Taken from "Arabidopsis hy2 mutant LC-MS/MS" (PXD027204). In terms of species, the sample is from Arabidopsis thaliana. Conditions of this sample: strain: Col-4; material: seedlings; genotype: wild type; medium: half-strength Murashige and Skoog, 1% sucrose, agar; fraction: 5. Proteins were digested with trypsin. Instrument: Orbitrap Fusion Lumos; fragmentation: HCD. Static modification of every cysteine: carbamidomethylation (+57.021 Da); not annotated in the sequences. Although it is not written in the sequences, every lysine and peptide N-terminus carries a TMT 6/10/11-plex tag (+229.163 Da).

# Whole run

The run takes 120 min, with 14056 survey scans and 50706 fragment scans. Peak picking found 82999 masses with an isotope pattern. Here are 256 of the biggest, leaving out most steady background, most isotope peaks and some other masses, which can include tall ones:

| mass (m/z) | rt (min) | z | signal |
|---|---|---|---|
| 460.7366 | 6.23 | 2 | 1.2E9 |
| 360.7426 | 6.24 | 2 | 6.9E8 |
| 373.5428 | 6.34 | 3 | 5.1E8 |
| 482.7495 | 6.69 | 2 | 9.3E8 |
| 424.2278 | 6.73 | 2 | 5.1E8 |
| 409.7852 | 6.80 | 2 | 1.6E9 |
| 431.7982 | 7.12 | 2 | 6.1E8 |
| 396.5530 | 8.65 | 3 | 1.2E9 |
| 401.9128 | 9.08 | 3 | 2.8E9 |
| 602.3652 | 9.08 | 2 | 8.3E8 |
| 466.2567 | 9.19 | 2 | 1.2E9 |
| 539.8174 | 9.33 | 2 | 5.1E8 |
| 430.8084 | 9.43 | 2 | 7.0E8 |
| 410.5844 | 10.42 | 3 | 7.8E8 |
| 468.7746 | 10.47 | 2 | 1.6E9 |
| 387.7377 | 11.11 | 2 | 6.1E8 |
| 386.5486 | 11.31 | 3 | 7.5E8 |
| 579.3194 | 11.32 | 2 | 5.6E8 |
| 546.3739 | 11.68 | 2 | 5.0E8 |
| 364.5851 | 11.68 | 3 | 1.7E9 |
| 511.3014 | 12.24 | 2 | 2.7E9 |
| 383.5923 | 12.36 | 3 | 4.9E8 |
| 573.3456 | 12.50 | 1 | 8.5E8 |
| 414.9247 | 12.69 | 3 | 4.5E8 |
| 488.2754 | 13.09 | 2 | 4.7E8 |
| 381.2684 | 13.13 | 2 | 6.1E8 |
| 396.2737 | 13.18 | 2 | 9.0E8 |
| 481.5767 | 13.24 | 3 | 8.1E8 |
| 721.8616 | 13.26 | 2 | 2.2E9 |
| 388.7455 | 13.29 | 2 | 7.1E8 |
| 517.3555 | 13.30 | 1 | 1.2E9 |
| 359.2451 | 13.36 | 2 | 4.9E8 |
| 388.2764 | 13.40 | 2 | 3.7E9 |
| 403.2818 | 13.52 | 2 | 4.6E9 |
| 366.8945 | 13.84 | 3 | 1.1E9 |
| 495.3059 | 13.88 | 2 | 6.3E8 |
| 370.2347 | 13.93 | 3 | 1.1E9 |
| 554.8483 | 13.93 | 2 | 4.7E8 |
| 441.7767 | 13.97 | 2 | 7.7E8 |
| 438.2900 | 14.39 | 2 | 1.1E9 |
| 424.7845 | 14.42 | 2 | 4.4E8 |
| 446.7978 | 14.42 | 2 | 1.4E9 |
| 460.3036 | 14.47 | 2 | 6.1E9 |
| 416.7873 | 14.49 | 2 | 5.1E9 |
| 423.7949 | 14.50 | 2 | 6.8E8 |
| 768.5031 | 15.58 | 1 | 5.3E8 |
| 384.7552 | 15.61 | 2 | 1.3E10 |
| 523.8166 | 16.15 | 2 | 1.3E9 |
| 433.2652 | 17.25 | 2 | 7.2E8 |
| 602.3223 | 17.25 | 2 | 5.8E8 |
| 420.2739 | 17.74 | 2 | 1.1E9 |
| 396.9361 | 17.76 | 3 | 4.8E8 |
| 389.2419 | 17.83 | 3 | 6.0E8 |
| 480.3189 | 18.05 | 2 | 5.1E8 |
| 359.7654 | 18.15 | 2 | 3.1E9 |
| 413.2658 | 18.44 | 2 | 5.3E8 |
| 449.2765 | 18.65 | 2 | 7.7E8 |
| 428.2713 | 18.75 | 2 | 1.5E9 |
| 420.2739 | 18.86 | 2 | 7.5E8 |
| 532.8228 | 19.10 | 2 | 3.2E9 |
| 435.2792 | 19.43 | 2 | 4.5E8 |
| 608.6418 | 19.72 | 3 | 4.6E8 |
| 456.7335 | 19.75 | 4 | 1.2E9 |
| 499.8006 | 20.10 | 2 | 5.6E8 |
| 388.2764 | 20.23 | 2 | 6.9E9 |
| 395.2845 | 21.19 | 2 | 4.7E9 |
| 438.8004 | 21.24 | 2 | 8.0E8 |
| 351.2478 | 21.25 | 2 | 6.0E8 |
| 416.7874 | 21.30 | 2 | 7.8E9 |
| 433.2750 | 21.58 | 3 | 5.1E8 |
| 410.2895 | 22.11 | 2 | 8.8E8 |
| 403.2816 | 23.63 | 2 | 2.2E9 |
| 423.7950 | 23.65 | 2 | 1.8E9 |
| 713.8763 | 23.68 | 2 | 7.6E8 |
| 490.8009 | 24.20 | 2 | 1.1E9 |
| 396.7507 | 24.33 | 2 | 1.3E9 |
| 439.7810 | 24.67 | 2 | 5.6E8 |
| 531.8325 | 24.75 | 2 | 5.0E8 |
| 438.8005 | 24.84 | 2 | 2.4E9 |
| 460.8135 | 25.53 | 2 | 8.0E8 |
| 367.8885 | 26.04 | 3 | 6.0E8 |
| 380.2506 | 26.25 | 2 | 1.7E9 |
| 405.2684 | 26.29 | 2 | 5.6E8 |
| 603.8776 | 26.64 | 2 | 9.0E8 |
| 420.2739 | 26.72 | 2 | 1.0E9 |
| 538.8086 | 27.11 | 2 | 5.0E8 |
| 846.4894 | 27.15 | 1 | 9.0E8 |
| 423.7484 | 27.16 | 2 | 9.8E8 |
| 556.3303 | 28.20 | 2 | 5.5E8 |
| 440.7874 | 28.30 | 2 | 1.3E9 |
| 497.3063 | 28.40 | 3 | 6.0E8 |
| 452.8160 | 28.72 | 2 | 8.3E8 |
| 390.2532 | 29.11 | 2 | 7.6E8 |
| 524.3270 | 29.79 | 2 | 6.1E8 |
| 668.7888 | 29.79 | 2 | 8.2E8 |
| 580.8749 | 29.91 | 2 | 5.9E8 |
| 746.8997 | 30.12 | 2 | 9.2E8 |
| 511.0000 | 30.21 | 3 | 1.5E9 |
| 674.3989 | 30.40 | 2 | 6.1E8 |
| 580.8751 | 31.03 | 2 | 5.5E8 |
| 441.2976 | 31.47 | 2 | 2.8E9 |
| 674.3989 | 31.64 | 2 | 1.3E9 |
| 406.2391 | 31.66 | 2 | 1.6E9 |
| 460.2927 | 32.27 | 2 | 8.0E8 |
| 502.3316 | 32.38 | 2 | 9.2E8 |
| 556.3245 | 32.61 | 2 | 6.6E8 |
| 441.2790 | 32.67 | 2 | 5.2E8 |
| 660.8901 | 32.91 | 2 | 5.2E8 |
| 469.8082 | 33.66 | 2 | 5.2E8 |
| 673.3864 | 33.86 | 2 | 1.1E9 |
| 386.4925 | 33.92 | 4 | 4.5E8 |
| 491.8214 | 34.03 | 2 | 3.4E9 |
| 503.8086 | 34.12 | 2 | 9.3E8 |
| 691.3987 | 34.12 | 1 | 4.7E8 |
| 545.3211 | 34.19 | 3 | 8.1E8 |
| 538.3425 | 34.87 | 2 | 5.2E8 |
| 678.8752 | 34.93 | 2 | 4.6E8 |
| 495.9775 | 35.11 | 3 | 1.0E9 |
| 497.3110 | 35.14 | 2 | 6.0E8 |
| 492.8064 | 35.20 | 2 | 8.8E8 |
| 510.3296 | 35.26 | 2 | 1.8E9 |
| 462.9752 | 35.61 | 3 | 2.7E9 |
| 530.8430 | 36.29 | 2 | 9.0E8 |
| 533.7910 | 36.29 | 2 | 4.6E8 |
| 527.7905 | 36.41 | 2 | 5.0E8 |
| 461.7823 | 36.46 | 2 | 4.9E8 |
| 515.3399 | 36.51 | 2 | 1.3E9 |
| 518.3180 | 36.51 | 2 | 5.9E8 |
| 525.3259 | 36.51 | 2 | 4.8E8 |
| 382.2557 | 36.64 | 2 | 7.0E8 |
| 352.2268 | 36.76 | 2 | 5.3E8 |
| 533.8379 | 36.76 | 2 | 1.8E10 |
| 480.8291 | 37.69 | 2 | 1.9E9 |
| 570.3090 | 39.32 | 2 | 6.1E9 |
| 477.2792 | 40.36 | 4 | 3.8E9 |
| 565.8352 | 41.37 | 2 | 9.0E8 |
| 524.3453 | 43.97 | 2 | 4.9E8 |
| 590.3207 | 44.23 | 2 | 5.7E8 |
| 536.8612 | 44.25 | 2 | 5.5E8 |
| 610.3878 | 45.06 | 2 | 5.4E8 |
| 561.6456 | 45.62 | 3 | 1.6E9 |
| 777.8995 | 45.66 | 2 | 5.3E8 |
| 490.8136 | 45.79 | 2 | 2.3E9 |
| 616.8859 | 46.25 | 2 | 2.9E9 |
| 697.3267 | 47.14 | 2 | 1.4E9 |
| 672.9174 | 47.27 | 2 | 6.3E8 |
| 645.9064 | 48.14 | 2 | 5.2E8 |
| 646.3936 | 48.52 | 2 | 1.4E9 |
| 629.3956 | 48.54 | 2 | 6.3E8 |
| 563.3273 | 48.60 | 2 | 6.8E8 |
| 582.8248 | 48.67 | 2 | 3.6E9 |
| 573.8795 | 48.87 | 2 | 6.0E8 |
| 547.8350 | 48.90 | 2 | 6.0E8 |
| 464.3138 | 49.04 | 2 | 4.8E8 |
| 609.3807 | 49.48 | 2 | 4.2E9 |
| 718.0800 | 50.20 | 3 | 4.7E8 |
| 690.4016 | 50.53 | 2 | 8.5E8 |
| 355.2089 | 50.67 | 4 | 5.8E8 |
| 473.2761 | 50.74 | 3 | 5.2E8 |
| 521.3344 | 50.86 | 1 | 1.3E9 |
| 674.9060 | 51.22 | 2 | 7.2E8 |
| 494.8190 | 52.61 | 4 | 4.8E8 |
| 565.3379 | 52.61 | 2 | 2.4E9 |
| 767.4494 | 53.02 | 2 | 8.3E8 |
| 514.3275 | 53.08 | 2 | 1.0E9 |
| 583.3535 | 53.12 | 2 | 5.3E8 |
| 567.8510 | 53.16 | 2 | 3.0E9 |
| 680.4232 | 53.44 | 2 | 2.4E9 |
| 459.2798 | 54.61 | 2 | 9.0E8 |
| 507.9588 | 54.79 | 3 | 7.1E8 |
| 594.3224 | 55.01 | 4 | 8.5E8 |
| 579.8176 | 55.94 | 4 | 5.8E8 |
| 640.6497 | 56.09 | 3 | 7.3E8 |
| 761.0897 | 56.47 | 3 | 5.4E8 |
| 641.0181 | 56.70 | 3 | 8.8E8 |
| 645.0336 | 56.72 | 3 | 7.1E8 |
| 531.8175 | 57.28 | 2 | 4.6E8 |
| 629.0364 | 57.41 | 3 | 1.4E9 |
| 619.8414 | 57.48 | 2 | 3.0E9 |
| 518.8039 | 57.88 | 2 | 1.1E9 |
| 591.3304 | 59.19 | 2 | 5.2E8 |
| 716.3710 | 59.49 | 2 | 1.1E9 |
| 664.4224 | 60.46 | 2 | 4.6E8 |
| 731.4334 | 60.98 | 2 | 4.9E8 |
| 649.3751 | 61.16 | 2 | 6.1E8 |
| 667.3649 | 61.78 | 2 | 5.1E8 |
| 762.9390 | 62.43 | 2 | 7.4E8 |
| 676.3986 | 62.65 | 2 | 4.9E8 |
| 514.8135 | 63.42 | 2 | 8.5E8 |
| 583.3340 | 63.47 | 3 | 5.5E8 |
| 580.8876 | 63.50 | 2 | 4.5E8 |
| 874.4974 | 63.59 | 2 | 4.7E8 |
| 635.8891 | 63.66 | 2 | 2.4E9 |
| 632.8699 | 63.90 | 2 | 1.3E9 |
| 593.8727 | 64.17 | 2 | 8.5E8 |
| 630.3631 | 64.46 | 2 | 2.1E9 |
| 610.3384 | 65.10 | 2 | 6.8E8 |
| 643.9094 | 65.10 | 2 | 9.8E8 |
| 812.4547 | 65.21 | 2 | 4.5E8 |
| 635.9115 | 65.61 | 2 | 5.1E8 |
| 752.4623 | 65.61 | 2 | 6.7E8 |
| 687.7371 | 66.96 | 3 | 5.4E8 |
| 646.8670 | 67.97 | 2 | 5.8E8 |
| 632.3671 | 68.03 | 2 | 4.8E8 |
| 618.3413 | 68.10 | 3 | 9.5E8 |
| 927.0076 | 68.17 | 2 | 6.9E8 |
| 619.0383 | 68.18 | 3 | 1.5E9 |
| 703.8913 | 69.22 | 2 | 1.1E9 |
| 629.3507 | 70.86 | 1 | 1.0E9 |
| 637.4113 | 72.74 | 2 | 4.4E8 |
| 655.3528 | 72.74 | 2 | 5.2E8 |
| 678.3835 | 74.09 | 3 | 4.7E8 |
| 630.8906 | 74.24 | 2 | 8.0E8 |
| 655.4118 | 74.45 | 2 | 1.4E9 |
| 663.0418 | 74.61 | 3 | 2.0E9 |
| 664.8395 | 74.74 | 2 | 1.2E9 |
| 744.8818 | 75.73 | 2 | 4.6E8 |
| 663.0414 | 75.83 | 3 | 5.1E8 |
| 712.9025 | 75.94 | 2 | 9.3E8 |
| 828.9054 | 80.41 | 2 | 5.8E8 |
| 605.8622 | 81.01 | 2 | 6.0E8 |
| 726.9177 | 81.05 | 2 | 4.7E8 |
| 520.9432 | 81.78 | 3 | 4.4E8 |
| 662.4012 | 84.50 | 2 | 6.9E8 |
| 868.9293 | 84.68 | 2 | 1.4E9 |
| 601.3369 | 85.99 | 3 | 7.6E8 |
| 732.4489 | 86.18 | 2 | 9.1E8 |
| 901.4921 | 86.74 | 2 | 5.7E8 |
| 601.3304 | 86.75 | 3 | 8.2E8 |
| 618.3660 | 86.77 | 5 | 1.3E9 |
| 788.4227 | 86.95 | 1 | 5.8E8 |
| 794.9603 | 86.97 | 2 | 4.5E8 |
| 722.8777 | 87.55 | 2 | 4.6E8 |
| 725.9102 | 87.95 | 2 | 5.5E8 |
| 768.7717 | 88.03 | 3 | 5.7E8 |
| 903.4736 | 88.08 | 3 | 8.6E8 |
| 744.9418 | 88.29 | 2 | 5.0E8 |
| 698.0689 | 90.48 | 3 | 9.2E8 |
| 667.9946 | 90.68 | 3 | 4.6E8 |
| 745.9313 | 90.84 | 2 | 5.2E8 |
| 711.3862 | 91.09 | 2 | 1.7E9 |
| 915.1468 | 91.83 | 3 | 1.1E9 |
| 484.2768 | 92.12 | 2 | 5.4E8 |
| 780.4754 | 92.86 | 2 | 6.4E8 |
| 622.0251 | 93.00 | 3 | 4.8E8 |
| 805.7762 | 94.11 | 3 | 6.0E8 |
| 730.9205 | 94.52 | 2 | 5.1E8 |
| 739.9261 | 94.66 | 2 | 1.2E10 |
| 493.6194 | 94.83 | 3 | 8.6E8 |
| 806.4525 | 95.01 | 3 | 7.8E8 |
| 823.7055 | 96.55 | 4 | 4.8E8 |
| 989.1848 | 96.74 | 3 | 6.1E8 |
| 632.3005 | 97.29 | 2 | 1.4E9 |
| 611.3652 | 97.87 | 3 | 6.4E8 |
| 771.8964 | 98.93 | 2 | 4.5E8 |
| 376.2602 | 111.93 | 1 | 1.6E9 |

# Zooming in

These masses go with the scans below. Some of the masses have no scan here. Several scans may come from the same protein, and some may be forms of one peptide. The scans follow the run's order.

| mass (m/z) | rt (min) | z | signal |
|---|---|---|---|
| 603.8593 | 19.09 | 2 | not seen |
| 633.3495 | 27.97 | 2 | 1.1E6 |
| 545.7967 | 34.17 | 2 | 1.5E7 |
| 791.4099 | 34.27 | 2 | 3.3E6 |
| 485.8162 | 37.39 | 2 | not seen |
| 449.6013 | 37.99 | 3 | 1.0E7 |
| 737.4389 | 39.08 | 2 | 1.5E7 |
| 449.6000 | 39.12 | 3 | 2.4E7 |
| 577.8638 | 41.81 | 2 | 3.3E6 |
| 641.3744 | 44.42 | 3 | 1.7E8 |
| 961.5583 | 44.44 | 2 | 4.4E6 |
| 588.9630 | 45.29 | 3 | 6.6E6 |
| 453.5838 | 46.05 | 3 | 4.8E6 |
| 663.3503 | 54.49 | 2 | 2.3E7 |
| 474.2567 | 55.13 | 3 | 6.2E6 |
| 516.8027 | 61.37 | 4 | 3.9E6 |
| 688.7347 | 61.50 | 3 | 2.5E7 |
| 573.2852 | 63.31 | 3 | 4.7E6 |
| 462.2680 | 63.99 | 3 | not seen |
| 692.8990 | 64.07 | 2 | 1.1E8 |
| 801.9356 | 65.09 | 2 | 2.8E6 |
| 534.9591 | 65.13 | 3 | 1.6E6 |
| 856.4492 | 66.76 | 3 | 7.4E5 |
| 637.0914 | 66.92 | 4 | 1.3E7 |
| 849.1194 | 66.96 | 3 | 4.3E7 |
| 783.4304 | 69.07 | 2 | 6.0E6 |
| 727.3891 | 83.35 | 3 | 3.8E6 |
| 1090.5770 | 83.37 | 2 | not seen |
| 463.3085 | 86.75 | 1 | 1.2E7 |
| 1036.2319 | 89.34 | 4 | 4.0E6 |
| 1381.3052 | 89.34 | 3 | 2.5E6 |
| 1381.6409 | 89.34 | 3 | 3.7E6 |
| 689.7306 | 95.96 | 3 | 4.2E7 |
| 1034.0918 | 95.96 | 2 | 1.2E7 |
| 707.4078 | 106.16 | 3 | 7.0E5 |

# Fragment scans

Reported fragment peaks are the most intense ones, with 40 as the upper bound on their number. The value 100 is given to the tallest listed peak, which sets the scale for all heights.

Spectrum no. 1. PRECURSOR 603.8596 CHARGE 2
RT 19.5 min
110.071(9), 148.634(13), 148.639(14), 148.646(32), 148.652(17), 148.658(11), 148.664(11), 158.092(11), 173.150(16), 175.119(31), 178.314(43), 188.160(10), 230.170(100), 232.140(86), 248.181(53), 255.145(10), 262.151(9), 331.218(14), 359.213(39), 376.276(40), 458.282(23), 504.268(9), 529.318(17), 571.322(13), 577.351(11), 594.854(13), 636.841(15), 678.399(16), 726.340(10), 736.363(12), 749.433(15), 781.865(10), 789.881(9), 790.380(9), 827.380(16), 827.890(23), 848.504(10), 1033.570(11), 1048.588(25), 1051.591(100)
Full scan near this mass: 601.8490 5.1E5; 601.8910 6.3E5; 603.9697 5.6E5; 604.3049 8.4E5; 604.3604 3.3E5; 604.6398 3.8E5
Ranked matches: {"EVATSNK": "very strong"}
Annotation: cleaved tag 230.170, a1 331.218, b1 359.213, y1 376.276, b2 458.282, b3 529.318, y3 577.351, p-18^2 594.854, y4 678.399, y5 749.433, y6 848.504

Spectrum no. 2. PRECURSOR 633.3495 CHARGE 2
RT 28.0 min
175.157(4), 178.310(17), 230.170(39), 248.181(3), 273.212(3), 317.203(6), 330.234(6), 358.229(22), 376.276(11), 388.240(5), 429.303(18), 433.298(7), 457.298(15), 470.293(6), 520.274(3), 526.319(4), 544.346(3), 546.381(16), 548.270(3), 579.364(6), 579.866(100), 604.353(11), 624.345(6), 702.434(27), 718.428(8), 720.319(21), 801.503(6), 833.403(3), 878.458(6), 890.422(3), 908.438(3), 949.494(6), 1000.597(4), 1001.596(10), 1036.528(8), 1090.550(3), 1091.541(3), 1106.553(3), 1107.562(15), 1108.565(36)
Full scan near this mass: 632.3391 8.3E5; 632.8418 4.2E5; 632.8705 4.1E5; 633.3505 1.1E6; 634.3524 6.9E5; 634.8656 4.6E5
Ranked matches: {"SACGDLGK": "very strong"}
Annotation: cleaved tag 230.170, b1 317.203, y1 376.276, b2 388.240, y2 433.298, a3 520.274, y3 546.381, b3 548.270, p-18^2 624.345, y5 718.428, b5 720.319, b6 833.403, y6 878.458, b7 890.422, y7 949.494

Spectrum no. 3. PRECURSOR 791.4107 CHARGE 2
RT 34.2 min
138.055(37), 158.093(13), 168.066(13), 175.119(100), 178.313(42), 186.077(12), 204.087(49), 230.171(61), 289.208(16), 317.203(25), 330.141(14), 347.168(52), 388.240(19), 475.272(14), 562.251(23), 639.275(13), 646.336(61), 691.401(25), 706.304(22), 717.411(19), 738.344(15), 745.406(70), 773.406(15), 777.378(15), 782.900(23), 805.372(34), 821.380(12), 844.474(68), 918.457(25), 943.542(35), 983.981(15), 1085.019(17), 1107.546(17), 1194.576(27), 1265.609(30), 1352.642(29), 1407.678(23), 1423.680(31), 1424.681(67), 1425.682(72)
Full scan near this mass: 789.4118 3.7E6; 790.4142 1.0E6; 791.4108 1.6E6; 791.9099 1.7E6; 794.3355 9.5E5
Ranked matches: {"SASGNVVVYEGDR": "very strong"}
Annotation: y1-17 158.093, y1 175.119, cleaved tag 230.171, a1 289.208, b1 317.203, y3-17 330.141, y3 347.168, b2 388.240, b3 475.272, y5 639.275, b5 646.336, a6 717.411, y6 738.344, b6 745.406, p-17^2 782.900, b7 844.474, b8 943.542, y10 1107.546, y11 1194.576, y12 1265.609

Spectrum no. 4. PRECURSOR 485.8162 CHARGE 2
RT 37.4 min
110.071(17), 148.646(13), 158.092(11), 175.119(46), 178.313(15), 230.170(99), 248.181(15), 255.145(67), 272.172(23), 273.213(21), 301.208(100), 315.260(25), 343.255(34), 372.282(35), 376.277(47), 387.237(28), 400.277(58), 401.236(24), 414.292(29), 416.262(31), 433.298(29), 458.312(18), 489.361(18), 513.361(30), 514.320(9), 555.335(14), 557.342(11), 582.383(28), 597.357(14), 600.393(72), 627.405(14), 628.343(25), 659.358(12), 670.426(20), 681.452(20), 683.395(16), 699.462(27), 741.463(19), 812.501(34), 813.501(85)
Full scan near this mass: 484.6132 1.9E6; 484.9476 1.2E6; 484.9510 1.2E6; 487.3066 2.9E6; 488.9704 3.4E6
Ranked matches: {"ALVSVPR": "very strong"}
Annotation: y1-17 158.092, y1 175.119, cleaved tag 230.170, y2-17 255.145, y2 272.172, a1 273.213, b1 301.208, b2 414.292, b3 513.361, y5 557.342, b4-18 582.383, b4 600.393, y6 670.426, b5-18 681.452, b5 699.462

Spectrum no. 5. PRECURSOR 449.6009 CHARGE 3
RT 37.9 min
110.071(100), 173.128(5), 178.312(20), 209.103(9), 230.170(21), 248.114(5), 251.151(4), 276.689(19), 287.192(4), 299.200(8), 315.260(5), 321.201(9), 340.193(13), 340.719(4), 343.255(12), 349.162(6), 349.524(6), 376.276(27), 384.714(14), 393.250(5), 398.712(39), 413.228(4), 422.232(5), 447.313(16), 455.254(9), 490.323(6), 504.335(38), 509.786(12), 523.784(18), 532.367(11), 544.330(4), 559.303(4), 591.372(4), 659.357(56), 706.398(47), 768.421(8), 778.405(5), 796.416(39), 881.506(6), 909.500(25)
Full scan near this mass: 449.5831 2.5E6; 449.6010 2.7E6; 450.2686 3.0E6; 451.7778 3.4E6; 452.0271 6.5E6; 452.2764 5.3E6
Ranked matches: {"LFTDHGAK": "very strong"}
Annotation: immonium H 110.071, cleaved tag 230.170, a1 315.260, y4^2 321.201, b1 343.255, y1 376.276, b5-18^2 413.228, b5^2 422.232, y2 447.313, b2 490.323, y3 504.335, b3 591.372, b4 706.398

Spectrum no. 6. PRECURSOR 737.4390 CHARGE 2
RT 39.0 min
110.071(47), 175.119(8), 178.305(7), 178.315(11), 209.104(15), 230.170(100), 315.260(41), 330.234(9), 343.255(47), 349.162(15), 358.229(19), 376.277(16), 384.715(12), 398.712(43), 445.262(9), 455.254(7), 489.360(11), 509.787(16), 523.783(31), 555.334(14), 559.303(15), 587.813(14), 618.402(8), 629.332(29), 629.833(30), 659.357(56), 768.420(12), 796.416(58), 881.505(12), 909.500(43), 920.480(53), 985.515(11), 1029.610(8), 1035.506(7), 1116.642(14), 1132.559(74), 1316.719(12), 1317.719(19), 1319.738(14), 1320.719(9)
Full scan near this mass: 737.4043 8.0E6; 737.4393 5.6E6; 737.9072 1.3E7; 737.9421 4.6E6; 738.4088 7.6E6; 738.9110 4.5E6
Ranked matches: {"QSGPASVEIK": "strong"}
Annotation: cleaved tag 230.170, a1 330.234, b1 358.229, y1 376.277, b2 445.262, y2 489.360, y3 618.402, b8 985.515, y8 1029.610, y9 1116.642

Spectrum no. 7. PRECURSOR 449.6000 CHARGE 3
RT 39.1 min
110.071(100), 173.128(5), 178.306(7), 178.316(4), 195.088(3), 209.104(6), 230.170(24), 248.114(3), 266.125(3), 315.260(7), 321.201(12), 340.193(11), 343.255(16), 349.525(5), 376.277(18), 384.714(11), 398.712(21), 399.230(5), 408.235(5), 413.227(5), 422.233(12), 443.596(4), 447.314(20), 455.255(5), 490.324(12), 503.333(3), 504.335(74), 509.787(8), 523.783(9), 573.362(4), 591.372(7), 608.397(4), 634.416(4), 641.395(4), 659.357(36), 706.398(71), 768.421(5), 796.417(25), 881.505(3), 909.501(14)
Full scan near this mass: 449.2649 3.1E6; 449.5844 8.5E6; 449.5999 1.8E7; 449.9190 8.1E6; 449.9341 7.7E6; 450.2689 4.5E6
Same precursor as scan 5. Recurring here: scan 5's b2, b3, b4, b5^2, y1, y2, y3 and y4^2.
Ranked matches: {"LFTDHGAK": "very strong"}
Annotation: immonium H 110.071, HG internal 195.088, cleaved tag 230.170, HGA internal 266.125, a1 315.260, y4^2 321.201, b1 343.255, y1 376.277, b5-18^2 413.227, b5^2 422.233, p-18^3 443.596, y2 447.314, b2 490.324, y3 504.335, b3-18 573.362, b3 591.372, y4 641.395, b4 706.398

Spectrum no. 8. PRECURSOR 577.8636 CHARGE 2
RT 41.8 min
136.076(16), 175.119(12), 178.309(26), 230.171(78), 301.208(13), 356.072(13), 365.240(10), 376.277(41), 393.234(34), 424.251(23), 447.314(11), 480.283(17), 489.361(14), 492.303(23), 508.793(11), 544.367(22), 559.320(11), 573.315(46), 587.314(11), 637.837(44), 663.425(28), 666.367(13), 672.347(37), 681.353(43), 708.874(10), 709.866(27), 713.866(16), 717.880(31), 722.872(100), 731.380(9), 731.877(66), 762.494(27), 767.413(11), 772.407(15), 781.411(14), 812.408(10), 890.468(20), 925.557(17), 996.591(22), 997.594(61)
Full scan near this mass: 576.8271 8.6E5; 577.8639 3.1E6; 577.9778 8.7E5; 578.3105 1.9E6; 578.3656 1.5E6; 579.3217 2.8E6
Ranked matches: no reliable match

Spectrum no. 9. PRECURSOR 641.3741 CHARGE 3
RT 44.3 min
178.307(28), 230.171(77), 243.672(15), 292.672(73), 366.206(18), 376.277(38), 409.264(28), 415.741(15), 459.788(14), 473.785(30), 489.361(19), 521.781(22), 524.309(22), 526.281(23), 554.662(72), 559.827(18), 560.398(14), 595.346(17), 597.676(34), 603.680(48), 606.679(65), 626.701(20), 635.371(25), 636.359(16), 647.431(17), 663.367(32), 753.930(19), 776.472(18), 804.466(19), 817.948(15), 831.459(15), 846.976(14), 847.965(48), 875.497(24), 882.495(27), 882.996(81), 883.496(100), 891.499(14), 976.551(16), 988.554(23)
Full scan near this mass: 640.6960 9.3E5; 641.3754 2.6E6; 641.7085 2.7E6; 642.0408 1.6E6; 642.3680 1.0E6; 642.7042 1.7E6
Ranked matches: {"KTEETAAKDEL": "very strong"}
Annotation: cleaved tag 230.171, b3^2 409.264, b4^2 473.785, b5^2 524.309, b6^2 559.827, b7^2 595.346, p-18^3 635.371, y5 804.466, y6 875.497, y7 976.551

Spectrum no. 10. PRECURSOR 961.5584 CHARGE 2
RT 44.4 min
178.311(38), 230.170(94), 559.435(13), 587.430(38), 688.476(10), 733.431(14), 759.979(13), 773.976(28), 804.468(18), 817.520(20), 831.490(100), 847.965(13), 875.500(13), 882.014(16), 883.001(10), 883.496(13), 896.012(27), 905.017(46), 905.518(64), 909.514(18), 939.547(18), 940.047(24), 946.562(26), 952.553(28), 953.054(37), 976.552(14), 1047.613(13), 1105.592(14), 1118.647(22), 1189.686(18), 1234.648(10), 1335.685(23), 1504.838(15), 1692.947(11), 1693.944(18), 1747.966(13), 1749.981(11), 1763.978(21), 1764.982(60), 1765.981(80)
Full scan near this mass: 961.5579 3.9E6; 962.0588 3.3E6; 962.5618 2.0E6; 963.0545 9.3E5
Same neutral mass as scan 9, at another charge and at about the same time. Shared peaks include that scan's y5, y6 and y7.
Ranked matches: {"KTEETAAKDEL": "very strong"}
Annotation: cleaved tag 230.170, a1 559.435, b1 587.430, b2 688.476, y4 733.431, b8^2 773.976, y5 804.468, b3 817.520, b9^2 831.490, y6 875.500, b10^2 896.012, b4 946.562, p-18^2 952.553, p-17^2 953.054, y7 976.552, b5 1047.613, y8 1105.592, b6 1118.647, b7 1189.686, y9 1234.648, y10 1335.685

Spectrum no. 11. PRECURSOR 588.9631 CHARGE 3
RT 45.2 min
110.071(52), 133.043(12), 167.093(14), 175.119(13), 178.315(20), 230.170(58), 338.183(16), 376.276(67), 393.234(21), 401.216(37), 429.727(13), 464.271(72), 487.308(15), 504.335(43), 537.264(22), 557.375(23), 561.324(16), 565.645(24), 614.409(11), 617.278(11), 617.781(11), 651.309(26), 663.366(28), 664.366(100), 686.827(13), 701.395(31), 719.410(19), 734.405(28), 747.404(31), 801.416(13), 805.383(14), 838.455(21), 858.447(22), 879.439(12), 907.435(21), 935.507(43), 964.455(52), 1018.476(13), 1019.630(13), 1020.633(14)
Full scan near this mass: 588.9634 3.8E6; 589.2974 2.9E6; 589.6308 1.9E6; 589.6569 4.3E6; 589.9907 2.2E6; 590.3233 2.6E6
Ranked matches: {"YAPWCGHCQK": "very strong"}
Annotation: immonium H 110.071, immonium C(cam) 133.043, cleaved tag 230.170, y1 376.276, b1 393.234, y4^2 401.216, y5^2 429.727, b2 464.271, y2-17 487.308, y2 504.335, b3 561.324, y8^2 651.309, y3 664.366, y9^2 686.827, a4 719.410, b4 747.404, y5 858.447, a5 879.439, b5 907.435, b6 964.455, y6 1018.476

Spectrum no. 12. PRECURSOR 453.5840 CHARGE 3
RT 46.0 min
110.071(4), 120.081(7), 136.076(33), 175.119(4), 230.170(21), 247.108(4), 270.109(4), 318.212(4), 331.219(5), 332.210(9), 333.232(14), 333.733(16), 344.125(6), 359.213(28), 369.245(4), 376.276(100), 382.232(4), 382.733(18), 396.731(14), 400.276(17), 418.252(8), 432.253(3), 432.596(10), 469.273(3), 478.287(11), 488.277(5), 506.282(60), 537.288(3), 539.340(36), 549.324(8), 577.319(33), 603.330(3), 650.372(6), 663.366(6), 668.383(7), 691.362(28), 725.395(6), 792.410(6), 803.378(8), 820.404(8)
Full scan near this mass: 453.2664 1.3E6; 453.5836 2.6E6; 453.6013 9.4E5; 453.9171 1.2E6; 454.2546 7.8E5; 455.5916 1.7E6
Ranked matches: {"EFANEYK": "very strong"}
Annotation: immonium F 120.081, immonium Y 136.076, cleaved tag 230.170, a1 331.219, b1 359.213, y1 376.276, a2 478.287, b2 506.282, y2 539.340, a3 549.324, b3 577.319, y3-18 650.372, a4 663.366, y3 668.383, b4 691.362, a5 792.410, b5-17 803.378, b5 820.404

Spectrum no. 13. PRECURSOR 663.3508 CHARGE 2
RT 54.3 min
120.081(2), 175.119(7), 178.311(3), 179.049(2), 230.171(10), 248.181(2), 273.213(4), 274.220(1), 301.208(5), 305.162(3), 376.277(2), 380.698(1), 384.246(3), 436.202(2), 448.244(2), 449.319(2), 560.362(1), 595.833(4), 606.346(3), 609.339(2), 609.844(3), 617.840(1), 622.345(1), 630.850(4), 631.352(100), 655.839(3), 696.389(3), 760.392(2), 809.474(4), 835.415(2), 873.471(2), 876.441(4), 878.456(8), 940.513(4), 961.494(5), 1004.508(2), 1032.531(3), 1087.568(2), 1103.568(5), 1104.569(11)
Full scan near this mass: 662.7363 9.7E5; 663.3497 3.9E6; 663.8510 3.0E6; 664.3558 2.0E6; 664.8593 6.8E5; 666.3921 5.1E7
Ranked matches: not identified

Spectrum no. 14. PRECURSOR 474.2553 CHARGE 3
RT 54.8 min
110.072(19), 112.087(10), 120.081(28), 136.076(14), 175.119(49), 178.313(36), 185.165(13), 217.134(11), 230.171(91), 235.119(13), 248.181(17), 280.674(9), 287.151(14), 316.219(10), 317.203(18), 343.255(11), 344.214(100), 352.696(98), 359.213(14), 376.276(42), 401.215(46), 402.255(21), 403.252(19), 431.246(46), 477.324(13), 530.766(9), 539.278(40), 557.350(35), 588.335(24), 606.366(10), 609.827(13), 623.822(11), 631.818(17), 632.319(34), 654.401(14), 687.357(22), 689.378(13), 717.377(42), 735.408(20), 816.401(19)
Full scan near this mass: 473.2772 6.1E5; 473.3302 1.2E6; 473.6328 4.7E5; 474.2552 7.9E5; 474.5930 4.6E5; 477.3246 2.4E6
Ranked matches: {"NPFEFRPER": "very strong"}
Annotation: immonium R-17 112.087, immonium F 120.081, y1 175.119, cleaved tag 230.171, a1 316.219, b1 344.214, y5^2 352.696, y3 401.215, y8-17^2 530.766, y8^2 539.278, b3 588.335, b8^2 623.822, y5-17 687.357, b4 717.377, y6-17 816.401

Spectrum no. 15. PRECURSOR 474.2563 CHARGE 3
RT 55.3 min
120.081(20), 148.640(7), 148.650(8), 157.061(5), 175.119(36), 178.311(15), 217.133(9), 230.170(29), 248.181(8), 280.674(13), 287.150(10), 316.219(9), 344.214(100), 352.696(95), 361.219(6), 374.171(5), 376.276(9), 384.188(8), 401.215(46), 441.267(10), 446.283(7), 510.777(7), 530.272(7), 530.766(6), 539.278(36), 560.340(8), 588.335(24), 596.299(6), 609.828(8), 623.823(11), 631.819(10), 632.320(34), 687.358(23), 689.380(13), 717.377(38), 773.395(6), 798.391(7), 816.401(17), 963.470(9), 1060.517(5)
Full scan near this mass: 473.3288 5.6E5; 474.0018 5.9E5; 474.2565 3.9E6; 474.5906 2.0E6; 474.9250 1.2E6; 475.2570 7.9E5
The same precursor as scan 14. Shared peaks include scan 14's b1, b3, b4, b8^2, y1, y3, y5^2 and y8^2.
Ranked matches: {"NPFEFRPER": "very strong"}
Annotation: immonium F 120.081, y1 175.119, cleaved tag 230.170, a1 316.219, b1 344.214, y5^2 352.696, PFE internal 374.171, y3-17 384.188, y3 401.215, b2 441.267, b6^2 510.777, y8-18^2 530.272, y8-17^2 530.766, y8^2 539.278, a3 560.340, b3 588.335, b8^2 623.823, y5-17 687.358, a4 689.380, b4 717.377, y6-17 816.401, y7-17 963.470, y8-17 1060.517

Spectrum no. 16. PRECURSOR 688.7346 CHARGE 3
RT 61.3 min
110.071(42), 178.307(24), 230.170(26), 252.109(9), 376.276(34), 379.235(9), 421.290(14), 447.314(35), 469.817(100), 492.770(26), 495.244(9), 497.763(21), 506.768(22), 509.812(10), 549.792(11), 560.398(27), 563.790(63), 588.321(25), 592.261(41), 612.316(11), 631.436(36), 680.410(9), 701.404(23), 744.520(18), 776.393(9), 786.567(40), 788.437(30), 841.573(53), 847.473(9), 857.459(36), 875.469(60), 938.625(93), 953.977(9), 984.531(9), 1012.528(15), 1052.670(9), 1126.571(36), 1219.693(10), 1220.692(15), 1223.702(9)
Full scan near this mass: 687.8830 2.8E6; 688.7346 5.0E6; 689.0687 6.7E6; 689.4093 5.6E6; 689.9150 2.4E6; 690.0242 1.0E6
Ranked matches: {"AASELSSHNPPLALAK": "very strong"}
Annotation: immonium H 110.071, cleaved tag 230.170, HN internal 252.109, y1 376.276, PPLA internal 379.235, y6^2 421.290, y2 447.314, y7^2 469.817, b8-18^2 497.763, b8^2 506.768, y3 560.398, b9^2 563.790, b4 588.321, b10^2 612.316, y4 631.436, b5 701.404, y5 744.520, b6 788.437, y6 841.573, a7 847.473, b7-18 857.459, b7 875.469, y7 938.625, a8 984.531, b8 1012.528, y8 1052.670, b9 1126.571

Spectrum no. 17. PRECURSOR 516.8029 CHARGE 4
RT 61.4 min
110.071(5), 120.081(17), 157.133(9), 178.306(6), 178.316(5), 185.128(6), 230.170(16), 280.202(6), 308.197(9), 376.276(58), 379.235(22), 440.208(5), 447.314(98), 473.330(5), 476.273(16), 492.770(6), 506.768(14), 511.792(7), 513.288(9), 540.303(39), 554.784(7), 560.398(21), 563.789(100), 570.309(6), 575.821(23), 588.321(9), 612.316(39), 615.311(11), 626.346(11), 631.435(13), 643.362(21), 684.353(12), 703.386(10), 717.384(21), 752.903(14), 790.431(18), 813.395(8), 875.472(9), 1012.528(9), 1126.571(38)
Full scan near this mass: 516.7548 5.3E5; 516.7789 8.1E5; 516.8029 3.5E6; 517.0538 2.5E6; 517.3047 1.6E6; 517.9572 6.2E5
The same neutral mass as scan 16, at another charge and at about the same time. The peaks in common include that scan's b8^2, b9, b9^2, b10^2, y1, y2, y3 and y4.
Ranked matches: {"AASELSSHNPPLALAK": "very strong"}
Annotation: immonium H 110.071, LA-28 internal 157.133, LA internal 185.128, cleaved tag 230.170, PPL internal 308.197, y1 376.276, PPLA internal 379.235, y2 447.314, b8^2 506.768, b9-18^2 554.784, y3 560.398, b9^2 563.789, b4-18 570.309, b4 588.321, b10^2 612.316, y4 631.435, b12^2 717.384, b13^2 752.903, b7 875.472, b8 1012.528, b9 1126.571

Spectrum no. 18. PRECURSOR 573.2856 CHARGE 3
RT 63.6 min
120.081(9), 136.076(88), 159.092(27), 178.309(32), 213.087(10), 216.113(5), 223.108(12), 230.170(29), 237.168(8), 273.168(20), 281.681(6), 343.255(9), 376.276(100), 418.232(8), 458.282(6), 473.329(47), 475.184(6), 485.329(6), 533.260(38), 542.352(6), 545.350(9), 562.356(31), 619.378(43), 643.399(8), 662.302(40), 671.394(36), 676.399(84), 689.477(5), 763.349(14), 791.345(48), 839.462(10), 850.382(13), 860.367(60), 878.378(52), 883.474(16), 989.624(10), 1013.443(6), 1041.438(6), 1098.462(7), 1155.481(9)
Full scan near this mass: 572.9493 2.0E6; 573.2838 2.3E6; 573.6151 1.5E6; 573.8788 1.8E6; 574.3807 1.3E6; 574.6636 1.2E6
Ranked matches: unassigned
Seems to contain ions of: GMDEESYGGWK, 3+, precursor 572.95. Ions: y1 376.276, b2 418.232, b3 533.260, y2 562.356, y3 619.378, b4 662.302, y4 676.399, b5 791.345, y5 839.462, b6 878.378, b7 1041.438, b8 1098.462, b9 1155.481

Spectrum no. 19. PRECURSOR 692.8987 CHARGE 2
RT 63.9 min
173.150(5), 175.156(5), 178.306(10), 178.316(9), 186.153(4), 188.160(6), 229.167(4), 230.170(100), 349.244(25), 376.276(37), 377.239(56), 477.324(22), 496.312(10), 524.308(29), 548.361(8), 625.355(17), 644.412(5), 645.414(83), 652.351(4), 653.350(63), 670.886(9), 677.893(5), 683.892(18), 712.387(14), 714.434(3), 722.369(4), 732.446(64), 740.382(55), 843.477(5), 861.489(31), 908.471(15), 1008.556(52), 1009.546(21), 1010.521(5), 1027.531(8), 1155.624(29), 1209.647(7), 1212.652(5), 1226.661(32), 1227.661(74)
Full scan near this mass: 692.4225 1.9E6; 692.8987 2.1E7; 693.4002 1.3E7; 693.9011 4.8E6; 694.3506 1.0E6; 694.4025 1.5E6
Ranked matches: {"FFESPATK": "very strong"}
Annotation: cleaved tag 230.170, a1 349.244, y1 376.276, b1 377.239, y2 477.324, a2 496.312, b2 524.308, y3 548.361, a3 625.355, y4 645.414, b3 653.350, p-18^2 683.892, a4 712.387, y5-18 714.434, b4-18 722.369, y5 732.446, b4 740.382, y6-18 843.477, y6 861.489, b6 908.471, y7 1008.556

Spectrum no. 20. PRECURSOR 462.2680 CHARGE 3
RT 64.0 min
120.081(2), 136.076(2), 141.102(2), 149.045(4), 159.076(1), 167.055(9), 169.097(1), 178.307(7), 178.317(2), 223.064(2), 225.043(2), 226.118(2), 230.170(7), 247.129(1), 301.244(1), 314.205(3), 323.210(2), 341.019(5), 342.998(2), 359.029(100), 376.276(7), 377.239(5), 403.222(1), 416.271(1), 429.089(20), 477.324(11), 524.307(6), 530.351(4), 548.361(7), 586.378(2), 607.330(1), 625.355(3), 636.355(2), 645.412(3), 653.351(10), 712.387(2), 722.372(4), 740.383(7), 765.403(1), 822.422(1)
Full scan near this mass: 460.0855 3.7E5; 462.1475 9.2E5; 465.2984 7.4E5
Same neutral mass as scan 19, in a different charge state and at about the same time. The peaks in common include scan 19's b1, b2, b3, b4, y1, y2, y3 and y4.
Ranked matches: {"FFESPATK": "very strong"}
Annotation: immonium F 120.081, cleaved tag 230.170, y4-18^2 314.205, y4^2 323.210, y1 376.276, b1 377.239, y2 477.324, b2 524.307, y3-18 530.351, y3 548.361, a3 625.355, y4 645.412, b3 653.351, a4 712.387, b4-18 722.372, b4 740.383

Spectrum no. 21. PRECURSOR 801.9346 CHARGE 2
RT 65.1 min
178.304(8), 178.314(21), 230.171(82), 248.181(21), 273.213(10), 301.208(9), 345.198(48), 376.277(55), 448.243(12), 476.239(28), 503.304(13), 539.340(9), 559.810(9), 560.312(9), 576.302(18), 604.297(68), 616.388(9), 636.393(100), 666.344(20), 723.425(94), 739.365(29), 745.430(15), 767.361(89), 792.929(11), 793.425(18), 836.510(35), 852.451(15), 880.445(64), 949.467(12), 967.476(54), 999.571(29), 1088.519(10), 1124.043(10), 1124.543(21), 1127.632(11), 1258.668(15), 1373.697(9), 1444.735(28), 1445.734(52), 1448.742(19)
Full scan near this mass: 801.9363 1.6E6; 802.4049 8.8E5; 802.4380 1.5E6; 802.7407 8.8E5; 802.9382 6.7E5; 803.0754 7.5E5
Ranked matches: {"DMQYISPYK": "very strong"}
Annotation: cleaved tag 230.171, b1 345.198, y1 376.277, a2 448.243, b2 476.239, y2 539.340, a3 576.302, b3 604.297, y3 636.393, y4 723.425, a4 739.365, b4 767.361, p-18^2 792.929, p-17^2 793.425, y5 836.510, a5 852.451, b5 880.445, b6-18 949.467, b6 967.476, y6 999.571, y7 1127.632, y8 1258.668

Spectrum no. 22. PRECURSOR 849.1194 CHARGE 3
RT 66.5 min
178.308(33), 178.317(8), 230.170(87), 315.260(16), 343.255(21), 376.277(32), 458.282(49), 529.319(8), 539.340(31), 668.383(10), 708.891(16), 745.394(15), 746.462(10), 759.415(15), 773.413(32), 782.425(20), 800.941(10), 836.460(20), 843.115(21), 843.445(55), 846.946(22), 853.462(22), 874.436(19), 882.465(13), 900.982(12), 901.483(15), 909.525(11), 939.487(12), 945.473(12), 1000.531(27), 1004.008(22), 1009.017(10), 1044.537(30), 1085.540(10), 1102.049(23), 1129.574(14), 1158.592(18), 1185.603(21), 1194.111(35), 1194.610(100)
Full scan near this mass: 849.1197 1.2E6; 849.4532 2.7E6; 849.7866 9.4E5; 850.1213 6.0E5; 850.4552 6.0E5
Relative to scan 12, this peptide measures about 1186.61 Da heavier. Recurring here: that scan's y1, y2 and y3.
Ranked matches: {"IDASEEANKEFANEYK": "very strong"}
Annotation: cleaved tag 230.170, a1 315.260, b1 343.255, y1 376.277, b2 458.282, b3 529.319, y2 539.340, y3 668.383, b9^2 708.891, b5 745.394, b10^2 773.413, y4 782.425, y9^2 800.941, y10^2 836.460, p-18^3 843.115, p-17^3 843.445, b11^2 846.946, y5 853.462, b6 874.436, b12^2 882.465, y11^2 900.982, y11^2 isotope 901.483, b13^2 939.487, b7 945.473, y6 1000.531, b14^2 1004.008, y13^2 1009.017, y14^2 1044.537, b15^2 1085.540, y15^2 1102.049, y7 1129.574

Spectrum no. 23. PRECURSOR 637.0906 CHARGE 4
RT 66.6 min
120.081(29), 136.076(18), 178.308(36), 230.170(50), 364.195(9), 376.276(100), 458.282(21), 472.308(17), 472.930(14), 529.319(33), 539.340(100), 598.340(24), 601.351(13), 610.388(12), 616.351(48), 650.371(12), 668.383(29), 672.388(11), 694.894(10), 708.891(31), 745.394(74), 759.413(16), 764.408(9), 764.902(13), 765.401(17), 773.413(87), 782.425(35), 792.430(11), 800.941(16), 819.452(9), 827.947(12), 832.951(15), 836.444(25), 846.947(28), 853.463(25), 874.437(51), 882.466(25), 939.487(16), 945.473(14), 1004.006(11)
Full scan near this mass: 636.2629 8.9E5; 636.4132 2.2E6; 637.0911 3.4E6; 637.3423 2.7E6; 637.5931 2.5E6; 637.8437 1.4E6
Same neutral mass as scan 22, at another charge and at about the same time. Recurring here: that scan's b13^2, b14^2, y1, y2, y3, y4, y5 and y9^2.
Ranked matches: {"IDASEEANKEFANEYK": "very strong"}
Annotation: immonium F 120.081, immonium Y 136.076, cleaved tag 230.170, y1 376.276, b2 458.282, NK internal 472.308, b3 529.319, y2 539.340, b4-18 598.340, NKE internal 601.351, b4 616.351, y3-18 650.371, y3 668.383, EANK internal 672.388, b9^2 708.891, b5 745.394, y4-18 764.408, b10-17^2 764.902, y4-17 765.401, b10^2 773.413, y4 782.425, y9-17^2 792.430, y9^2 800.941, y10-17^2 827.947, b11^2 846.947, y5 853.463, b6 874.437, b12^2 882.466, b13^2 939.487, b7 945.473, b14^2 1004.006

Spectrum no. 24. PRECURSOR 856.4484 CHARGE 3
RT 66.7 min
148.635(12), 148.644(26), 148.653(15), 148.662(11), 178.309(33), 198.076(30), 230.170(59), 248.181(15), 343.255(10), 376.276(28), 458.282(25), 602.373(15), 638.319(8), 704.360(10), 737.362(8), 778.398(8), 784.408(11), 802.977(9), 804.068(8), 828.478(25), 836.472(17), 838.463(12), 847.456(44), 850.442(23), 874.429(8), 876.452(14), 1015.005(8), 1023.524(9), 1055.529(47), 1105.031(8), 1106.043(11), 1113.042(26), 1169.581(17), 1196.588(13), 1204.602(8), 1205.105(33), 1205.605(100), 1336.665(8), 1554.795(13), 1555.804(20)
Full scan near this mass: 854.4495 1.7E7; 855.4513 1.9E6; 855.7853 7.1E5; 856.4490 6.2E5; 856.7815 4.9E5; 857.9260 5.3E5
Ranked matches: {"IDASEEANKEFANEYK plus a sodium ion in place of a proton (+21.982 Da), site not determined": "weak"}
Annotation: cleaved tag 230.170, b1 343.255, y1 376.276, b2 458.282, b10^2 784.408, y10^2 847.456, p-18^3 850.442, b6 874.429, b14^2 1015.005, y14^2 1055.529, y15^2 1113.042

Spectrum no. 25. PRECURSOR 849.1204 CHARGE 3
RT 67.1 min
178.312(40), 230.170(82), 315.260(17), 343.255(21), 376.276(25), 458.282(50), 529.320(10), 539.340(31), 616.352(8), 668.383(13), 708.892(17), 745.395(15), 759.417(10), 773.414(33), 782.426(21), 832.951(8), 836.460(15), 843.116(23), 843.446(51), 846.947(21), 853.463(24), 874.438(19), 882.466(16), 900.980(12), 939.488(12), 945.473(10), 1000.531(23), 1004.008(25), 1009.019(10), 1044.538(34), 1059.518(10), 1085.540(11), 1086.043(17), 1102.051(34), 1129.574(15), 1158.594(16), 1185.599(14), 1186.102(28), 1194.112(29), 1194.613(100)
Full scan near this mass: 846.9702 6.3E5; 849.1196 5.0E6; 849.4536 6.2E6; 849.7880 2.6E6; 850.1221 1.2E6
The same precursor as scan 22. The peaks in common include scan 22's y5, y6, y7, y10^2, y11^2, y13^2, y14^2 and y15^2.
Ranked matches: {"IDASEEANKEFANEYK": "very strong"}
Annotation: cleaved tag 230.170, a1 315.260, b1 343.255, y1 376.276, b2 458.282, b3 529.320, y2 539.340, b4 616.352, y3 668.383, b9^2 708.892, b5 745.395, b10^2 773.414, y4 782.426, y10^2 836.460, p-18^3 843.116, p-17^3 843.446, b11^2 846.947, y5 853.463, b6 874.438, b12^2 882.466, y11^2 900.980, b13^2 939.488, b7 945.473, y6 1000.531, b14^2 1004.008, y13^2 1009.019, y14^2 1044.538, b8 1059.518, b15^2 1085.540, b15^2 isotope 1086.043, y15^2 1102.051, y7 1129.574

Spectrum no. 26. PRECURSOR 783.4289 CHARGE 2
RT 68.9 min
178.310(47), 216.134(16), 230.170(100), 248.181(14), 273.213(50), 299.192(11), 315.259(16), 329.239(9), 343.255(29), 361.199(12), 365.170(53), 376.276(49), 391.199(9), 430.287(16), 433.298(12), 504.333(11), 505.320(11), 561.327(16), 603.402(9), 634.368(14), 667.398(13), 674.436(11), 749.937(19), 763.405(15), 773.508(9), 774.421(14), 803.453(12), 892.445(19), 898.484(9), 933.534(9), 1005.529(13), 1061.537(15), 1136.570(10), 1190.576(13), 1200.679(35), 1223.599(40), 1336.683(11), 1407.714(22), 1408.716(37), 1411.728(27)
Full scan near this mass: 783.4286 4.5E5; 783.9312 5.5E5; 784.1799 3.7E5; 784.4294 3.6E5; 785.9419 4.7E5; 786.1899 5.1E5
Ranked matches: {"ISMLEEEEK": "very strong"}
Annotation: cleaved tag 230.170, a1 315.259, b1 343.255, y1 376.276, b2 430.287, y2 505.320, b3 561.327, y4 763.405, p-18^2 774.421, b5 803.453, y5 892.445, y6 1005.529, b7 1061.537, y7 1136.570, b8 1190.576, y8 1223.599

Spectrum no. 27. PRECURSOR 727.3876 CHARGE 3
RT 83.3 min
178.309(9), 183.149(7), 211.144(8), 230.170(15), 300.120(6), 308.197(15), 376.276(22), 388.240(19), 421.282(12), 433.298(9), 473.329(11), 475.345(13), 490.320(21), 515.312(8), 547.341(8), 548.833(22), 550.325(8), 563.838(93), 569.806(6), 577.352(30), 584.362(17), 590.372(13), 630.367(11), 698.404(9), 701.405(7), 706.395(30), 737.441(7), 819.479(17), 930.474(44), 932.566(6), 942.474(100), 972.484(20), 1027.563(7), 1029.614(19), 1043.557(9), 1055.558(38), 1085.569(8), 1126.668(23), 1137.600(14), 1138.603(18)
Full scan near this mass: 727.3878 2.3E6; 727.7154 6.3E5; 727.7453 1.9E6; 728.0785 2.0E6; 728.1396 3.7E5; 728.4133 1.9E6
Ranked matches: {"LDATANDIPSDTFDVK": "very strong"}
Annotation: cleaved tag 230.170, y1 376.276, y2 475.345, y3 590.372, b4 630.367, b5 701.405, y4 737.441, b7 930.474, b8 1043.557, y8 1137.600, y8 isotope 1138.603
Further peaks fit a co-eluting peptide: SAPVNEDIPPLLESGGK, 3+, precursor 727.75. Ions: b2 388.240, y2 433.298, y3 490.320, y4 577.352, b4 584.362, b5 698.404, y5 706.395, y6 819.479, y7 932.566, b7 942.474, y8 1029.614, b8 1055.558, y9 1126.668

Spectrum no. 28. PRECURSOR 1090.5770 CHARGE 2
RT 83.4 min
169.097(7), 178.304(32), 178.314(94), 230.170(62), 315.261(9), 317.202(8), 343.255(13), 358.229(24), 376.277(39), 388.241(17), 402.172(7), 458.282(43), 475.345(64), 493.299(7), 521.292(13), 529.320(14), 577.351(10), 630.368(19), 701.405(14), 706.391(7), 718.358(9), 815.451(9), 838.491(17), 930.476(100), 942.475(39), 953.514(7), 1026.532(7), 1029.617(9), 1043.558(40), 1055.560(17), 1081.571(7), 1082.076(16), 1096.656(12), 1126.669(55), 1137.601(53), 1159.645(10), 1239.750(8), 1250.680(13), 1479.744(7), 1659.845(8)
Same neutral mass as scan 27, at another charge and at about the same time. Shared peaks include scan 27's b4, b5, b7, b8, y1, y2 and y8.
Ranked matches: {"LDATANDIPSDTFDVK": "very strong"}
Annotation: cleaved tag 230.170, a1 315.261, b1 343.255, y1 376.277, b2 458.282, y2 475.345, b3 529.320, b4 630.368, b5 701.405, b6 815.451, y5 838.491, b7 930.476, y6 953.514, b8-17 1026.532, b8 1043.558, p-18^2 1081.571, p-17^2 1082.076, y8 1137.601, y9 1250.680, y11 1479.744
Further peaks fit a co-eluting peptide: SAPVNEDIPPLLESGGK, 2+, precursor 1091.11. Ions: b2 388.241, y4 577.351, y5 706.391, b7 942.475, y8 1029.617, b8 1055.560, y9 1126.669, y10 1239.750

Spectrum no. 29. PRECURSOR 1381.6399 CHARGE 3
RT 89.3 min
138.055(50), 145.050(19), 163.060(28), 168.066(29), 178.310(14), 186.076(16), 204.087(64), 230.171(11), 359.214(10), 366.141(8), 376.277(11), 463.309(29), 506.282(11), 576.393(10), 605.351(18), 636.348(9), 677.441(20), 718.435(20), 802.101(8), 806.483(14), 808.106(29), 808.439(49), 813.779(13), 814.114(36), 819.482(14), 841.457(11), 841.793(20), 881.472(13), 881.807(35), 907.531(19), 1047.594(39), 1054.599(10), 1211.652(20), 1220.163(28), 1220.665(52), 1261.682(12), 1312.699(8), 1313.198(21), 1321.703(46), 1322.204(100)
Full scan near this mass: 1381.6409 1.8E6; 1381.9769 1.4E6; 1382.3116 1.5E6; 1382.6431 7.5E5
Ranked matches: {"EFVLTLDHSN(HexNAc2Hex8)FTETISK with an M+1 precursor": "strong"}
Annotation: HexNAc fragment oxonium 138.055, HexNAc-2H2O oxonium 168.066, HexNAc-H2O oxonium 186.076, HexNAc oxonium 204.087, cleaved tag 230.171, b1 359.214, HexHexNAc oxonium 366.141, y1 376.277, y2 463.309, b2 506.282, y3 576.393, b3 605.351, b9^2 636.348, y4 677.441, b4 718.435, y5 806.483, Y0^3 813.779, Y0^3 isotope 814.114, b5 819.482, Y1^3 881.472, Y1^3 isotope 881.807, y6 907.531, b7 1047.594, y7 1054.599, Y0^2 1220.163, Y0^2 isotope 1220.665, Y1^2 1321.703, Y1^2 isotope 1322.204

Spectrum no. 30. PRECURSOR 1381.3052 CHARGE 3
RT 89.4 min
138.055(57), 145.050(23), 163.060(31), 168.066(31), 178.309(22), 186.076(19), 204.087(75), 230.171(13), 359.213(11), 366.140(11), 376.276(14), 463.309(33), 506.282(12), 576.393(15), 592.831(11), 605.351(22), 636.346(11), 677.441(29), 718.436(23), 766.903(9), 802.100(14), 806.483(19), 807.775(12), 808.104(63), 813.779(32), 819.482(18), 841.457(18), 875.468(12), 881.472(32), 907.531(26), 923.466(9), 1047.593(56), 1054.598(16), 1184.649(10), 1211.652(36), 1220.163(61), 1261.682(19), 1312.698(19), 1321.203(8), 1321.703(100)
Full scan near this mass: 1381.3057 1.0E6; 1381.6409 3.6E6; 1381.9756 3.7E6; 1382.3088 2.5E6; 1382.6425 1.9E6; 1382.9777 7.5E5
Ranked matches: {"EFVLTLDHSN(HexNAc2Hex8)FTETISK": "strong"}
Annotation: HexNAc fragment oxonium 138.055, HexNAc-2H2O oxonium 168.066, HexNAc-H2O oxonium 186.076, HexNAc oxonium 204.087, cleaved tag 230.171, b1 359.213, HexHexNAc oxonium 366.140, y1 376.276, y2 463.309, b2 506.282, y3 576.393, b8^2 592.831, b3 605.351, b9^2 636.346, y4 677.441, b4 718.436, b11^2 766.903, y5 806.483, Y0^3 813.779, b5 819.482, Y1^3 881.472, y6 907.531, b14-18^2 923.466, b7 1047.593, y7 1054.598, b8 1184.649, Y0^2 1220.163, Y1^2 1321.703

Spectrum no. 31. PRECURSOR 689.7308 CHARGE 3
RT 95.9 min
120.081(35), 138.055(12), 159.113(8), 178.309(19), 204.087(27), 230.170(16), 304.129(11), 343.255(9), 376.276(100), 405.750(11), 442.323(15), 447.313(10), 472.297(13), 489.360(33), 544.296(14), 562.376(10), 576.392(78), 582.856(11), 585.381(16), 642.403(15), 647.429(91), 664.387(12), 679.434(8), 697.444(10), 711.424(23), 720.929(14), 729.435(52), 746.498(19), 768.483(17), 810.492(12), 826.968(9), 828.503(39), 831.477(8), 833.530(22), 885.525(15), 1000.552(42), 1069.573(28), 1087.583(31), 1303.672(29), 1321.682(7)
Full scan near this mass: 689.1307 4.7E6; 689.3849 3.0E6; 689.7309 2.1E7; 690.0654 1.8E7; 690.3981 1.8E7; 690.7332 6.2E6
Ranked matches: {"IEIGSVGDSFSVASLK": "very strong"}
Annotation: immonium F 120.081, cleaved tag 230.170, b1 343.255, y1 376.276, b2 472.297, y2 489.360, y3 576.392, b3 585.381, b4 642.403, y4 647.429, b5-18 711.424, b5 729.435, y5 746.498, b6-18 810.492, b6 828.503, y6 833.530, b7 885.525, b8 1000.552, b9-18 1069.573, b9 1087.583, b11-18 1303.672, b11 1321.682

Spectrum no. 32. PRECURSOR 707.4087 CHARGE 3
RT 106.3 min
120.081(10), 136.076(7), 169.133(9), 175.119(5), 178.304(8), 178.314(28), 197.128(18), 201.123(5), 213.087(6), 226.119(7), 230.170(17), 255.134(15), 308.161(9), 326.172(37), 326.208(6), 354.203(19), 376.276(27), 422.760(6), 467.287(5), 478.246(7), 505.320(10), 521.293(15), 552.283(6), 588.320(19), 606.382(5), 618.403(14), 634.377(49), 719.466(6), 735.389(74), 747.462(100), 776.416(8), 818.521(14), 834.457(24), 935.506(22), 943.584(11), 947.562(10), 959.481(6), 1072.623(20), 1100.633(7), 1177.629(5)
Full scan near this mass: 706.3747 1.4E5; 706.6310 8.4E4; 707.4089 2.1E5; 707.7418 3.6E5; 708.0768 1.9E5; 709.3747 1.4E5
Ranked matches: no reliable match

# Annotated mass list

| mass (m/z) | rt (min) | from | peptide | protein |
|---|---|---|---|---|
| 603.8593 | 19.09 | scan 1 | EVATSNK | PDIL1-2 (or a close relative) |
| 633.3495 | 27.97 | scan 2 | SACGDLGK | SDR3c |
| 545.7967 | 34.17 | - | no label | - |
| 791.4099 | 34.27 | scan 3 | SASGNVVVYEGDR | PDIL1-2 (or a close relative) |
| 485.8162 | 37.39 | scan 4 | ALVSVPR | At4g01037 |
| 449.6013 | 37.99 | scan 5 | LFTDHGAK | SDR3c (or a close relative) |
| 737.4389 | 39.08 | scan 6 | QSGPASVEIK | PDIL1-2 |
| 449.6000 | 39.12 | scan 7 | LFTDHGAK | SDR3c (or a close relative) |
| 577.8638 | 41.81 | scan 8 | no label | - |
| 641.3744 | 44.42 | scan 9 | KTEETAAKDEL | PDIL1-2 |
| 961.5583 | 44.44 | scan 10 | KTEETAAKDEL | PDIL1-2 |
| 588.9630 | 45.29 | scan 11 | YAPWCGHCQK | PDIL1-2 (or a close relative) |
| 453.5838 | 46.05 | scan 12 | EFANEYK | PDIL1-2 |
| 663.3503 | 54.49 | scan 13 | no label | - |
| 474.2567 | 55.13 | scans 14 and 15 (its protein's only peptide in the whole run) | NPFEFRPER | CYP98A3 (rests on one peptide) |
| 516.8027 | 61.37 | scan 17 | AASELSSHNPPLALAK | PDIL1-2 |
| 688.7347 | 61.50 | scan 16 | AASELSSHNPPLALAK | PDIL1-2 |
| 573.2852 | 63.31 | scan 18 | no label | - |
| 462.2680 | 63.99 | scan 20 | FFESPATK | PDIL1-2 |
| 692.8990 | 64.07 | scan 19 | FFESPATK | PDIL1-2 |
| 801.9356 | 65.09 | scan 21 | DMQYISPYK | At4g01037 |
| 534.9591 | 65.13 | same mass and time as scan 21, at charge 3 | DMQYISPYK | At4g01037 |
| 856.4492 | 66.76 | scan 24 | IDASEEANKEFANEYK + a sodium ion in place of a proton (+21.982 Da) (site open) (only a guess) | PDIL1-2, if the peptide is right |
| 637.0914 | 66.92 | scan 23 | IDASEEANKEFANEYK | PDIL1-2 |
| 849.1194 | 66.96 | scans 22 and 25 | IDASEEANKEFANEYK | PDIL1-2 |
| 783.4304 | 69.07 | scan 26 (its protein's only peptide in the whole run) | ISMLEEEEK | PIRL9 (rests on one peptide) |
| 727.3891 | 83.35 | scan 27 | LDATANDIPSDTFDVK | PDIL1-2 |
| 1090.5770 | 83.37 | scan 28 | LDATANDIPSDTFDVK | PDIL1-2 |
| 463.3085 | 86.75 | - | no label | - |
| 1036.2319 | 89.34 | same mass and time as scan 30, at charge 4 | EFVLTLDHSN(HexNAc2Hex8)FTETISK | PDIL1-2 |
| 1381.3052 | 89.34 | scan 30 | EFVLTLDHSN(HexNAc2Hex8)FTETISK | PDIL1-2 |
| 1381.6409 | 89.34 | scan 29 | EFVLTLDHSN(HexNAc2Hex8)FTETISK with an M+1 precursor | PDIL1-2 |
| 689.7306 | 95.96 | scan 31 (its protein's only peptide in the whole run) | IEIGSVGDSFSVASLK | TIP2-2 (rests on one peptide) |
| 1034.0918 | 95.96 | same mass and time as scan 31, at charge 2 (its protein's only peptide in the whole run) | IEIGSVGDSFSVASLK | TIP2-2 (rests on one peptide) |
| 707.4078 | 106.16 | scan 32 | no label | - |

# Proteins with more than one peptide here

- Scans 1, 3, 6, 9, 10, 11, 12, 16, 17, 19, 20, 22, 23, 25, 27, 28, 29 and 30: 11 peptides of Protein disulfide isomerase-like 1-2 (PDIL1-2, Q9SRG3). These scans cover residues 29-45, 54-63, 71-102, 138-147, 260-267, 288-294, 430-445, 454-466 and 498-508 of its 508 residues. 3 of the peptides could also come from a close relative. Scan 24 may belong here too.
- Scans 2, 5 and 7: 2 peptides of Short-chain dehydrogenase reductase 3c (SDR3c, O80714). These scans cover residues 27-34 and 169-176 of its 258 residues. 1 of the peptides could also come from a close relative.
- Scans 4 and 21: 2 peptides of Protein WHAT'S THIS FACTOR 1 homolog, chloroplastic (At4g01037, A0MFS5). These scans cover residues 299-307 and 405-411 of its 528 residues.